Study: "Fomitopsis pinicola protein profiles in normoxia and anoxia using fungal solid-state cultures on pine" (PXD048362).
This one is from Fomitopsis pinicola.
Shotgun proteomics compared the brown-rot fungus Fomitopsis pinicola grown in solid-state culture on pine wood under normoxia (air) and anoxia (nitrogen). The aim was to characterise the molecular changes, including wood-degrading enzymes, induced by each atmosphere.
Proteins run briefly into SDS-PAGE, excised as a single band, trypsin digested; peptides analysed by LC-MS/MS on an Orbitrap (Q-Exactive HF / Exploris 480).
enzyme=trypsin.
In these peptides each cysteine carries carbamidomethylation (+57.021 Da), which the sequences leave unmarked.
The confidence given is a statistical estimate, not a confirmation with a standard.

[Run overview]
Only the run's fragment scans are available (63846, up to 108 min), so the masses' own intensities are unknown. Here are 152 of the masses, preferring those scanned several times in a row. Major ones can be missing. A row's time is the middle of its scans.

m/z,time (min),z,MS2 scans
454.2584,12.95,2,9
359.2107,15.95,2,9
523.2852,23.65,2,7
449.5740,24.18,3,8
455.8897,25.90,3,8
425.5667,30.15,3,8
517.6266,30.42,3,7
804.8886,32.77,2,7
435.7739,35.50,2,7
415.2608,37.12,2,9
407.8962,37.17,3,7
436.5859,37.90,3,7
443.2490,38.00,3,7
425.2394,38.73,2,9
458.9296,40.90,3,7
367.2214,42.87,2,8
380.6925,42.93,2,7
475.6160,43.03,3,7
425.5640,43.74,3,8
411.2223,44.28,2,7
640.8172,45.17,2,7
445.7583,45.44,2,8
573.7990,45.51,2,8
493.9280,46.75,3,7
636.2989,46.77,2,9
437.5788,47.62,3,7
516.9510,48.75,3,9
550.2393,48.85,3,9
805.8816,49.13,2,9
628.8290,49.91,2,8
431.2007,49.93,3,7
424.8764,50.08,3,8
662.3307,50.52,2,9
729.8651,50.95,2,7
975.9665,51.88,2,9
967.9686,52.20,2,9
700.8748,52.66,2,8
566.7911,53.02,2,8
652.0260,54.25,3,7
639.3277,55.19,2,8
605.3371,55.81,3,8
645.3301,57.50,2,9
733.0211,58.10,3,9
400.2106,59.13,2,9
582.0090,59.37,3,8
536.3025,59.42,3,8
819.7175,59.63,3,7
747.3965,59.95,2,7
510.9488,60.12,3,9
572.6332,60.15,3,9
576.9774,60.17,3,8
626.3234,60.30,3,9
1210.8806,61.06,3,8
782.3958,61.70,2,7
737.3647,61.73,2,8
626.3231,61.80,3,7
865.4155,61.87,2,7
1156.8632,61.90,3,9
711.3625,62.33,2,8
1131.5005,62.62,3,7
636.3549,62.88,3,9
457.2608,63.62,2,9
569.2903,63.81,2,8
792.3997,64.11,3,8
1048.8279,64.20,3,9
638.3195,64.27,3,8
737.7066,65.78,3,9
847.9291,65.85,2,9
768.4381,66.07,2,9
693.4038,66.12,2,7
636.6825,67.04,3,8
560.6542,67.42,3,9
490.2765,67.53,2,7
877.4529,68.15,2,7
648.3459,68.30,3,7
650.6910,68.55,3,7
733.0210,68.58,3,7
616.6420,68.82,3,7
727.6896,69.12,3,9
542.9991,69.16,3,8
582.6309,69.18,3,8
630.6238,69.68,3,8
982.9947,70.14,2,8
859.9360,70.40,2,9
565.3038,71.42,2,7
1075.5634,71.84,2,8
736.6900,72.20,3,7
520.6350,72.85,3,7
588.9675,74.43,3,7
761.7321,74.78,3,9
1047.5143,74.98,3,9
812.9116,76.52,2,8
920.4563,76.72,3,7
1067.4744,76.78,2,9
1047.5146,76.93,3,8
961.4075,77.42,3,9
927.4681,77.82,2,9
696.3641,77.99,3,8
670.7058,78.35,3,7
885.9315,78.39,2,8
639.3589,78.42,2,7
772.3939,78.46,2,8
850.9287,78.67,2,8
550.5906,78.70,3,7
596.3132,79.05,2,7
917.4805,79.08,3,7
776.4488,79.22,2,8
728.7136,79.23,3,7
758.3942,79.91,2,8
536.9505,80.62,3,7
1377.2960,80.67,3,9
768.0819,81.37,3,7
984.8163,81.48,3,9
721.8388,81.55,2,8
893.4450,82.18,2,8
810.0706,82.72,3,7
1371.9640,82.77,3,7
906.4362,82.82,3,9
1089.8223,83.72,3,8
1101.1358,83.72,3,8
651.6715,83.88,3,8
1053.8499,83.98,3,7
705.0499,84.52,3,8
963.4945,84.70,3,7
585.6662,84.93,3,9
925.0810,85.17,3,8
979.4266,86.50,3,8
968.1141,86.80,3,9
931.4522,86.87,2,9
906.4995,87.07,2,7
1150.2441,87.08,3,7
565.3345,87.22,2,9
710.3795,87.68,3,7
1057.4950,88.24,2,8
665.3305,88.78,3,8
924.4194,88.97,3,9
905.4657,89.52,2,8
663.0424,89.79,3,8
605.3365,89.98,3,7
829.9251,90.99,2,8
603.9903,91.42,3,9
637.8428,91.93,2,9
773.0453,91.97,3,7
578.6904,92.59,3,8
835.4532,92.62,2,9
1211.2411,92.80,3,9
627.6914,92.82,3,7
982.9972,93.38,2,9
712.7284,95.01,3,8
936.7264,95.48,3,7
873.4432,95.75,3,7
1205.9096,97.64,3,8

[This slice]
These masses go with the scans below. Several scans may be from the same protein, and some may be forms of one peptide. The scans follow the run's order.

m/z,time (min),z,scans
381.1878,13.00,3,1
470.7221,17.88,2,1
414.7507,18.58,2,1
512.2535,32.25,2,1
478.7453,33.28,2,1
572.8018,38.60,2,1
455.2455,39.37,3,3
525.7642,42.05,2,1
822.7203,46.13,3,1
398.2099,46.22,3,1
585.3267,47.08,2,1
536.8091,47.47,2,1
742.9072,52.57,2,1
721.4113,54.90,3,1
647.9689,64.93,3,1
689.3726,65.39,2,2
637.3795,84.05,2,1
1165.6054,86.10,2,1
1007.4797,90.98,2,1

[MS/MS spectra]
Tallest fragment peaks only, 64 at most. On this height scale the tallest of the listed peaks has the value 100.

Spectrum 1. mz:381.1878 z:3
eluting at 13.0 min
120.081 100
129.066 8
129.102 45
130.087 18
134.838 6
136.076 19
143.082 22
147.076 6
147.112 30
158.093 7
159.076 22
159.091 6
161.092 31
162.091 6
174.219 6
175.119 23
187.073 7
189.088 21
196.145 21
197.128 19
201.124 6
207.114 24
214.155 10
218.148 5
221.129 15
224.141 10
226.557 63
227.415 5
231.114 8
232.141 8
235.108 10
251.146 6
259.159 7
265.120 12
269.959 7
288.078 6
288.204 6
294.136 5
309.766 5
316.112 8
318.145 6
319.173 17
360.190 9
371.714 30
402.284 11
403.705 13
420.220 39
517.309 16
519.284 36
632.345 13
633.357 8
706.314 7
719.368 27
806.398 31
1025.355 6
Marked peaks:
147.112	y1 +K
402.284	y3 +RV
517.309	y4 +D
259.159	y4^2
632.345	y5 +D
719.368	y6 +S
360.190	y6^2
806.398	y7 +S
403.705	y7^2
189.088	b2 +ST
129.102	y1-H2O
130.087	y1-NH3
318.145	b3-H2O
161.092	a2
120.081	F immonium
Likeliest peptide: STFSSDDRVK [99%]
From: Phospholipase A-2-activating protein (FOMPIDRAFT_1038034, S8E0D1, Fomitopsis schrenkii)

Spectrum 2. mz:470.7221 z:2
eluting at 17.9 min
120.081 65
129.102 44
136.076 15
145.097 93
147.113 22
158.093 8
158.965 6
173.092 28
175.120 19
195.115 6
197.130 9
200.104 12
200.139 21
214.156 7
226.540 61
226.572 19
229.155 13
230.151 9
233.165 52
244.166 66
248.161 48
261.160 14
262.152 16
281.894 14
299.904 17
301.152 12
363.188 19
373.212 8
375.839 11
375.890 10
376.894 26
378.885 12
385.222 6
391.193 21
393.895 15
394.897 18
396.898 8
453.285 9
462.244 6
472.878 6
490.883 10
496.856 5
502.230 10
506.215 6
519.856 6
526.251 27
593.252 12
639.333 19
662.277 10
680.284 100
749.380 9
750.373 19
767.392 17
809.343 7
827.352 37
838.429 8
Marked peaks:
175.120	y1 +R
262.152	y2 +S
391.193	y3 +E
506.215	y4 +D
593.252	y5 +S
680.284	y6 +S
827.352	y7 +F
261.160	b2 +IF
158.093	y1-NH3
662.277	y6-H2O
809.343	y7-H2O
233.165	a2
120.081	F immonium
Likeliest peptide: IFSSDESR [99%]
From: Phospholipase A-2-activating protein (FOMPIDRAFT_1038034, S8E0D1, Fomitopsis schrenkii)
Looks chimeric with: TAQIYDTK/2 at m/z 470.24, with y1 147.113, b2 173.092, y2 248.161, b3 301.152, y3 363.188, y4 526.251, y5 639.333, y6 767.392, y7 838.429

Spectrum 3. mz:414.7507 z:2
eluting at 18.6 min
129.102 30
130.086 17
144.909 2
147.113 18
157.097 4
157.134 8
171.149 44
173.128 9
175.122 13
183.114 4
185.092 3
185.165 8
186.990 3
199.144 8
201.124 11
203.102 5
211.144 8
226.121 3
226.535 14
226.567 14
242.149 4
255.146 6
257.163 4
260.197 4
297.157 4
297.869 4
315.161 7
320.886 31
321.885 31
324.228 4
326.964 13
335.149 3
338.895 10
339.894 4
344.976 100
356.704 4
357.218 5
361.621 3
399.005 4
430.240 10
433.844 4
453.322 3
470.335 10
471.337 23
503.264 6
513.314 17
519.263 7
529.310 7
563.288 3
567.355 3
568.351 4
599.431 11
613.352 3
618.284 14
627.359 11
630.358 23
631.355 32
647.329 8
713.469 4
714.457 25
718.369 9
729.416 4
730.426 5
Marked peaks:
175.122	y1 +R
430.240	y4 +ASP
529.310	y5 +V
630.358	y6 +T
729.416	y7 +V
199.144	b2 +VV
255.146	y2-NH3
356.704	y7-NH3^2
171.149	a2
Likeliest peptide: VVTVASPR [80%] or something else [20%]
From: Enoyl reductase (ER) domain-containing protein (FOMPIDRAFT_1031239, S8FKA1, Fomitopsis schrenkii), if the peptide is right

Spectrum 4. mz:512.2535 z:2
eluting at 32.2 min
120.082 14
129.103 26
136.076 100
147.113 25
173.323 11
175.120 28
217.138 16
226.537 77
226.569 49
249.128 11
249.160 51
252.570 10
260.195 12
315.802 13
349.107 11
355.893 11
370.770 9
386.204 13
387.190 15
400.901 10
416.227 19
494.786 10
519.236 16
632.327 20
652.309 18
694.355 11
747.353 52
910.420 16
Marked peaks:
147.113	y1 +K
519.236	y4 +DQE
632.327	y5 +L
747.353	y6 +D
910.420	y7 +Y
129.103	y1-H2O
386.204	y3-H2O
387.190	y3-NH3
249.160	a2
136.076	Y immonium
Likeliest peptide: LYDLDQEK [99%]
From: DNA replication licensing factor MCM2 (FOMPIDRAFT_140584, S8ECA7, Fomitopsis schrenkii)

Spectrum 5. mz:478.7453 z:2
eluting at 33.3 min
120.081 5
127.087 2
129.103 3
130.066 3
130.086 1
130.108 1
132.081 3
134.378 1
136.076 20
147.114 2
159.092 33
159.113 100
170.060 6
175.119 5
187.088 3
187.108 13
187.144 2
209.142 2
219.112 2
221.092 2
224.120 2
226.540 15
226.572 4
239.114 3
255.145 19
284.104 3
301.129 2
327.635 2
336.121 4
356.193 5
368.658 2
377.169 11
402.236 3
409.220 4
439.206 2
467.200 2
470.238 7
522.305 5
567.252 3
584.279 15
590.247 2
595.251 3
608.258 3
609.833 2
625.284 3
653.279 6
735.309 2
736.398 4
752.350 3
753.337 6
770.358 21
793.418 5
Marked peaks:
175.119	y1 +R
409.220	y3 +YA
522.305	y4 +I
736.398	y6 +DV
793.418	y7 +G
221.092	b2 +YG
336.121	b3 +D
470.238	parent-NH3^2
136.076	Y immonium
Likeliest peptide: YGDVIYAR [90%]
From: Cytochrome P450 (FOMPIDRAFT_1170091, S8DRX1, Fomitopsis schrenkii)

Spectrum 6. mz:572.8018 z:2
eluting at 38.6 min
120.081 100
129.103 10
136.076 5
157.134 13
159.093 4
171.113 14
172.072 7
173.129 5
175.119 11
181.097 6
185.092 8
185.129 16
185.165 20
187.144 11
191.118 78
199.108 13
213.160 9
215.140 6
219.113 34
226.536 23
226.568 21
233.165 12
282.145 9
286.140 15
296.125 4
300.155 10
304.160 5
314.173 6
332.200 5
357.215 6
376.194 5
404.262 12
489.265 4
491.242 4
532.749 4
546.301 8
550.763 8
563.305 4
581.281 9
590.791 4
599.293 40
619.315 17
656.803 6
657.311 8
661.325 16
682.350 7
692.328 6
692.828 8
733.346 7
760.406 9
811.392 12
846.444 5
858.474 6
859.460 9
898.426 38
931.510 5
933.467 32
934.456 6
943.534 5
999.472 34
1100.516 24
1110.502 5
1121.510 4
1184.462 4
Marked peaks:
175.119	y1 +R
376.194	y4 +GSG
546.301	y6 +AV
661.325	y7 +D
859.460	y9 +VV
171.113	b2 +IG
286.140	b3 +D
Likeliest peptide: IGDVVDAVGSGR [90%]
From: Phospholipase A-2-activating protein (FOMPIDRAFT_1038034, S8E0D1, Fomitopsis schrenkii)

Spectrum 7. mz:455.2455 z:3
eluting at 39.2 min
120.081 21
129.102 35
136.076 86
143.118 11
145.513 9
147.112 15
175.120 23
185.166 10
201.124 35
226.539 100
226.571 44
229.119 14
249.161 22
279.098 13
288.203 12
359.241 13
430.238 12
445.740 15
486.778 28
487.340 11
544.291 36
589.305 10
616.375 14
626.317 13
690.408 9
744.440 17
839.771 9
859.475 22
Marked peaks:
175.120	y1 +R
359.241	y3 +LA
487.340	y4 +K
616.375	y5 +E
744.440	y6 +Q
859.475	y7 +D
430.238	y7^2
486.778	y8^2 +L
544.291	y9^2 +D
249.161	a2
201.124	internal-DL-CO
229.119	internal-DL
279.098	internal-YD
136.076	Y immonium
Likeliest peptide: LYDLDQEKLAR [99%]
From: DNA replication licensing factor MCM2 (FOMPIDRAFT_140584, S8ECA7, Fomitopsis schrenkii)

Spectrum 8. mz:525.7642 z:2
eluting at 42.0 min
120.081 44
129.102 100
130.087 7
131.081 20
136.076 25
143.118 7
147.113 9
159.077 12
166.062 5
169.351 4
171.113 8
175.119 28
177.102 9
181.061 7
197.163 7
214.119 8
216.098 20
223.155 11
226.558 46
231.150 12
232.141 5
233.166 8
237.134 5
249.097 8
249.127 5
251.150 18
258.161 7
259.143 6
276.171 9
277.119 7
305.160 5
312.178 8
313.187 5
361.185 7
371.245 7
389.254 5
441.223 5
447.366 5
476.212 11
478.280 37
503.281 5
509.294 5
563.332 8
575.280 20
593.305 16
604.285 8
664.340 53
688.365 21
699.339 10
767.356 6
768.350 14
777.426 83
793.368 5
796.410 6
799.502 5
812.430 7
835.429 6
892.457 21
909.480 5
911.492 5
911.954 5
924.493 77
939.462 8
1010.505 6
Marked peaks:
175.119	y1 +R
232.141	y2 +G
361.185	y3 +E
476.212	y4 +D
575.280	y5 +V
688.365	y6 +L
835.429	y7 +F
892.457	y8 +G
159.077	b2 +SA
216.098	b3 +G
131.081	a2
120.081	F immonium
Likeliest peptide: SAGFLVDEGR [99%]
From: A-kinase anchor protein 7-like phosphoesterase domain-containing protein (FOMPIDRAFT_117409, S8F6T6, Fomitopsis schrenkii)
Looks chimeric with: LHVNVVVIGHVDSGK/3 at m/z 524.97, with y1 147.113, b2 251.150, b5 563.332, y7 699.339, y8 812.430, y9 911.492

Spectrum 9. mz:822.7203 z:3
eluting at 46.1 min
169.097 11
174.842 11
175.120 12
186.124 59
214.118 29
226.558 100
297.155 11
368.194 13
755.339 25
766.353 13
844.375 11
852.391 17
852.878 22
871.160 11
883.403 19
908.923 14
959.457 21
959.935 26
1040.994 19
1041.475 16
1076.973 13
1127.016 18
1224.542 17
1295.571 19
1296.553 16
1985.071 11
Marked peaks:
175.120	y1 +R
755.339	y7
883.403	y8 +Q
1224.542	y11 +GFH
1295.571	y12 +A
766.353	y14^2 +HV
852.391	y16^2 +GD
908.923	y17^2 +I
959.457	y18^2 +T
1040.994	y19^2 +Y
1127.016	y21^2 +TA
214.118	b2 +NV
297.155	b3-H2O
368.194	b4-H2O
186.124	a2
Likeliest peptide: NVTAYTIGDHVAGFHQGGSYTDR [99%]
From: Enoyl reductase (ER) domain-containing protein (FOMPIDRAFT_1031239, S8FKA1, Fomitopsis schrenkii)

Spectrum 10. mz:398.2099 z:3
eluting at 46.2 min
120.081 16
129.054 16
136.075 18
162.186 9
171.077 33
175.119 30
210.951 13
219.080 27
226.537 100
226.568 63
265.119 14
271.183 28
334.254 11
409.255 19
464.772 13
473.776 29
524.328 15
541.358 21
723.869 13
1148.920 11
Marked peaks:
175.119	y1 +R
541.358	y4 +PLR
271.183	y4^2
409.255	y6^2 +YI
473.776	y7^2 +E
524.328	y4-NH3
464.772	y7-H2O^2
219.080	a2
136.075	Y immonium
Likeliest peptide: DMEYIPLRR [90%]
From: Cytochrome P450 (FOMPIDRAFT_1170091, S8DRX1, Fomitopsis schrenkii)

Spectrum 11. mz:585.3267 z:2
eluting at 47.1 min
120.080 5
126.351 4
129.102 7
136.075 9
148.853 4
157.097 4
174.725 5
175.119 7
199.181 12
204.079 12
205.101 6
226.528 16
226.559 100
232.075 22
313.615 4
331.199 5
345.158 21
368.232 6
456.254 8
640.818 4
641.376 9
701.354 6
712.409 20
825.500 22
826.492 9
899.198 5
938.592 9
Marked peaks:
175.119	y1 +R
641.376	y6
712.409	y7 +A
825.500	y8 +I
938.592	y9 +I
232.075	b2 +CA
345.158	b3 +I
368.232	y3-NH3
204.079	a2
Likeliest peptide: CAIIAAANPIR [99%]
From: DNA replication licensing factor MCM2 (FOMPIDRAFT_140584, S8ECA7, Fomitopsis schrenkii)

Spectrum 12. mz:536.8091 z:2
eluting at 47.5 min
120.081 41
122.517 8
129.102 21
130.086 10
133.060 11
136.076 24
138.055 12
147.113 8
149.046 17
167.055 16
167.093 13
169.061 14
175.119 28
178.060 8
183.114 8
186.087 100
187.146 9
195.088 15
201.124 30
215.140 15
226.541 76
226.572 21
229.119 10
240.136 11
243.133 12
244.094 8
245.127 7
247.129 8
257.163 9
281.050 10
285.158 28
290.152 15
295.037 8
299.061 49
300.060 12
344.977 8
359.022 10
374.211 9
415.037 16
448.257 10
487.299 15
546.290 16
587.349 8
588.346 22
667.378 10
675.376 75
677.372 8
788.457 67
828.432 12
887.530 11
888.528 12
Marked peaks:
175.119	y1 +R
374.211	y3 +AQ
487.299	y4 +L
588.346	y5 +T
675.376	y6 +S
788.457	y7 +L
887.530	y8 +V
186.087	b2 +AN
285.158	b3 +V
169.061	b2-NH3
257.163	a3
888.528	y8 13C
Likeliest peptide: ANVLSTLAQR [99%]
From: PABS domain-containing protein (FOMPIDRAFT_1168750, S8F9P5, Fomitopsis schrenkii)

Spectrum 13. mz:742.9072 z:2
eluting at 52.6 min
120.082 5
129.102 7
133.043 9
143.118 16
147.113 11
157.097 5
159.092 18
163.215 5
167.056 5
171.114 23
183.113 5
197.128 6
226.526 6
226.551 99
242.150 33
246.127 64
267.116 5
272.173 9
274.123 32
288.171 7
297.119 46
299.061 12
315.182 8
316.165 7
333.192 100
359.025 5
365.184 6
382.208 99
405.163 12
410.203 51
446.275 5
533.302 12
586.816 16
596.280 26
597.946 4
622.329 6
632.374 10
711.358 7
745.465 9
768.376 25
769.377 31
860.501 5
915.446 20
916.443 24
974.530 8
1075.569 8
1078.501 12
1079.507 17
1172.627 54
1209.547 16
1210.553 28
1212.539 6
Marked peaks:
333.192	y3 +ASR
533.302	y5 +LS
632.374	y6 +V
745.465	y7 +L
974.530	y9 +ND
1075.569	y10 +T
1172.627	y11 +P
586.816	y11^2
622.329	y12^2 +A
171.114	b2 +AV
242.150	b3 +A
315.182	y3-H2O
316.165	y3-NH3
143.118	a2
Likeliest peptide: AVAAPTNDLVLSASR [98%]
From: Phospholipase A-2-activating protein (FOMPIDRAFT_1038034, S8E0D1, Fomitopsis schrenkii)
Looks chimeric with: CIMYFGPNNNPR/2 at m/z 741.83, with y2 272.173, b2 274.123, b3 405.163, y6 711.358, y7 768.376, y8 915.446, y9 1078.501, y10 1209.547

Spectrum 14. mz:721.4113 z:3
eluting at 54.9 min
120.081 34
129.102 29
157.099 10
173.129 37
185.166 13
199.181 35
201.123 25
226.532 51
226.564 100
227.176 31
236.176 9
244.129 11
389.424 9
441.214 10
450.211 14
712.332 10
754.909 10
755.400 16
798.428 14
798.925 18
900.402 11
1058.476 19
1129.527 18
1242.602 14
Marked peaks:
754.909	y13^2
798.428	y14^2 +S
227.176	b2 +II
129.102	y1-H2O
199.181	a2
798.925	y14^2 13C
Likeliest peptide: IIVIQSPQQEAQKLNPEVK [60%] or something else [40%]
From: Enoyl reductase (ER) domain-containing protein (FOMPIDRAFT_1031239, S8FKA1, Fomitopsis schrenkii), if the peptide is right

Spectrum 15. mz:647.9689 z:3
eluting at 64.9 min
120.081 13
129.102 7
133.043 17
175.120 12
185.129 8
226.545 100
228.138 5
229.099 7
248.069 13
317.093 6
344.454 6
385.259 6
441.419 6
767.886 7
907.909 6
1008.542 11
Marked peaks:
175.120	y1 +R
385.259	y3 +LP
1008.542	y9
248.069	b2 +SC
133.043	C(cam) immonium
Likeliest peptide: SCCPMINAMANHGILPR [60%] or SCCPMLNAMANHGILPR [30%]
Leucine and isoleucine cannot be told apart here.
From: Heme haloperoxidase family profile domain-containing protein (FOMPIDRAFT_99721, S8FKR1, Fomitopsis schrenkii)

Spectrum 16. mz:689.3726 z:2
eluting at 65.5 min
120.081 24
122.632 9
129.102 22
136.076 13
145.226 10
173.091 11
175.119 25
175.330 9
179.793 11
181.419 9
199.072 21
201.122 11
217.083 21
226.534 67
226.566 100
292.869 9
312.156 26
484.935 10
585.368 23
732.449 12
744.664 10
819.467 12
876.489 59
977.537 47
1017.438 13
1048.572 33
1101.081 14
Marked peaks:
175.119	y1 +R
585.368	y5
819.467	y7 +SF
876.489	y8 +G
977.537	y9 +T
1048.572	y10 +A
217.083	b2 +ES
199.072	b2-H2O
312.156	b3-H2O
173.091	internal-AT
201.122	internal-SL
120.081	F immonium
Likeliest peptide: ESLATGSFPITVR [99%]
From: DNA replication licensing factor MCM2 (FOMPIDRAFT_140584, S8ECA7, Fomitopsis schrenkii)

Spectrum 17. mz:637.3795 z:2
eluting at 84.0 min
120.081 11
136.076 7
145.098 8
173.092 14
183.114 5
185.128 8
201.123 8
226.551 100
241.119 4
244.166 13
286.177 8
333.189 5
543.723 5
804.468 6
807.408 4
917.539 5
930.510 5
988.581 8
Marked peaks:
244.166	y2 +PK
804.468	y8
917.539	y9 +L
988.581	y10 +A
173.092	b2 +TA
286.177	b3 +L
145.098	a2
120.081	F immonium
Likeliest peptide: TALALSLFGGVPK [90%]
From: DNA replication licensing factor MCM2 (FOMPIDRAFT_140584, S8ECA7, Fomitopsis schrenkii)

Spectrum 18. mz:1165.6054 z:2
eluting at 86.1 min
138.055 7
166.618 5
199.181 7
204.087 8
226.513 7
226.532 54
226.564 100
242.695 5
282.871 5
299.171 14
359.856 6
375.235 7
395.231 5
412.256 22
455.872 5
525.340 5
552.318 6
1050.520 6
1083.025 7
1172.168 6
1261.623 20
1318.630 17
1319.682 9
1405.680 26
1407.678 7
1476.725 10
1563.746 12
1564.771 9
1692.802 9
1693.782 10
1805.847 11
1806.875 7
Marked peaks:
375.235	y3 +ISR
1050.520	y10
1261.623	y12 +PN
1318.630	y13 +G
1405.680	y14 +S
1476.725	y15 +A
1563.746	y16 +S
1692.802	y17 +E
1805.847	y18 +L
412.256	b4
525.340	b5 +L
395.231	b4-NH3
1319.682	b14-H2O
199.181	a2
299.171	internal-INA
Likeliest peptide: LINALLESASGPNGTLTMGDISR [90%]
From: Heme haloperoxidase family profile domain-containing protein (FOMPIDRAFT_99721, S8FKR1, Fomitopsis schrenkii)

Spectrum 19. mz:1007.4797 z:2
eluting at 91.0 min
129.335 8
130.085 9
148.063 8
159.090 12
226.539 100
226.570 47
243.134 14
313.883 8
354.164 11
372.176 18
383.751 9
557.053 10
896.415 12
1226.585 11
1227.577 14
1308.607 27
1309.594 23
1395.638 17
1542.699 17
Marked peaks:
896.415	y8
1308.607	y12
1395.638	y13 +S
1542.699	y14 +F
243.134	b2 +EL
372.176	b3 +E
354.164	b3-H2O
Likeliest peptide: ELEVFSPLSDGDFTVSDR with an M+1 precursor [90%]
From: BTB domain-containing protein (FOMPIDRAFT_42885, S8EQN8, Fomitopsis schrenkii)

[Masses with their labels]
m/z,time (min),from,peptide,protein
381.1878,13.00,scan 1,STFSSDDRVK,Phospholipase A-2-activating protein (S8E0D1)
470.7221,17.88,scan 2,IFSSDESR,Phospholipase A-2-activating protein (S8E0D1)
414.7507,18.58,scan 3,VVTVASPR (uncertain),"Enoyl reductase (ER) domain-containing protein (S8FKA1), if the peptide is right"
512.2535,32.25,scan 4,LYDLDQEK,DNA replication licensing factor MCM2 (S8ECA7)
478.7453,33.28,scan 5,YGDVIYAR,Cytochrome P450 (S8DRX1)
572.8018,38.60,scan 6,IGDVVDAVGSGR,Phospholipase A-2-activating protein (S8E0D1)
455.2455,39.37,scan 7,LYDLDQEKLAR,DNA replication licensing factor MCM2 (S8ECA7)
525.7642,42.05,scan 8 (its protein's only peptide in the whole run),SAGFLVDEGR,A-kinase anchor protein 7-like phosphoesterase domain-containing protein (S8F6T6) (rests on one peptide)
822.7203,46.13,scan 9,NVTAYTIGDHVAGFHQGGSYTDR,Enoyl reductase (ER) domain-containing protein (S8FKA1)
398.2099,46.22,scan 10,DMEYIPLRR,Cytochrome P450 (S8DRX1)
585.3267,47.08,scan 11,CAIIAAANPIR,DNA replication licensing factor MCM2 (S8ECA7)
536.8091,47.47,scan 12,ANVLSTLAQR,PABS domain-containing protein (S8F9P5)
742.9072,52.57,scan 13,AVAAPTNDLVLSASR,Phospholipase A-2-activating protein (S8E0D1)
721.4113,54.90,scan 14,IIVIQSPQQEAQKLNPEVK (uncertain),"Enoyl reductase (ER) domain-containing protein (S8FKA1), if the peptide is right"
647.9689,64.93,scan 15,SCCPMINAMANHGILPR (I or L uncertain),Heme haloperoxidase family profile domain-containing protein (S8FKR1)
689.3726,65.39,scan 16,ESLATGSFPITVR,DNA replication licensing factor MCM2 (S8ECA7)
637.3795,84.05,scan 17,TALALSLFGGVPK,DNA replication licensing factor MCM2 (S8ECA7)
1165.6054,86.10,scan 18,LINALLESASGPNGTLTMGDISR,Heme haloperoxidase family profile domain-containing protein (S8FKR1)
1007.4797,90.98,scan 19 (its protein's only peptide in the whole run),ELEVFSPLSDGDFTVSDR with an M+1 precursor,BTB domain-containing protein (S8EQN8) (rests on one peptide)

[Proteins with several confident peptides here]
- Scans 1, 2, 6 and 13: 4 peptides of Phospholipase A-2-activating protein (FOMPIDRAFT_1038034, S8E0D1, Fomitopsis schrenkii). These scans cover residues 18-32, 289-296, 368-379 and 807-816 of its 827 residues.
- Scans 4, 7, 11, 16 and 17: 5 peptides of DNA replication licensing factor MCM2 (FOMPIDRAFT_140584, S8ECA7, Fomitopsis schrenkii). These scans cover residues 431-443, 562-572, 666-676 and 684-696 of its 837 residues.
- Scans 5 and 10: 2 peptides of Cytochrome P450 (FOMPIDRAFT_1170091, S8DRX1, Fomitopsis schrenkii). These scans cover residues 77-84 and 260-268 of its 527 residues.
- Scans 15 and 18: 2 peptides of Heme haloperoxidase family profile domain-containing protein (FOMPIDRAFT_99721, S8FKR1, Fomitopsis schrenkii). These scans cover residues 77-93 and 173-195 of its 299 residues.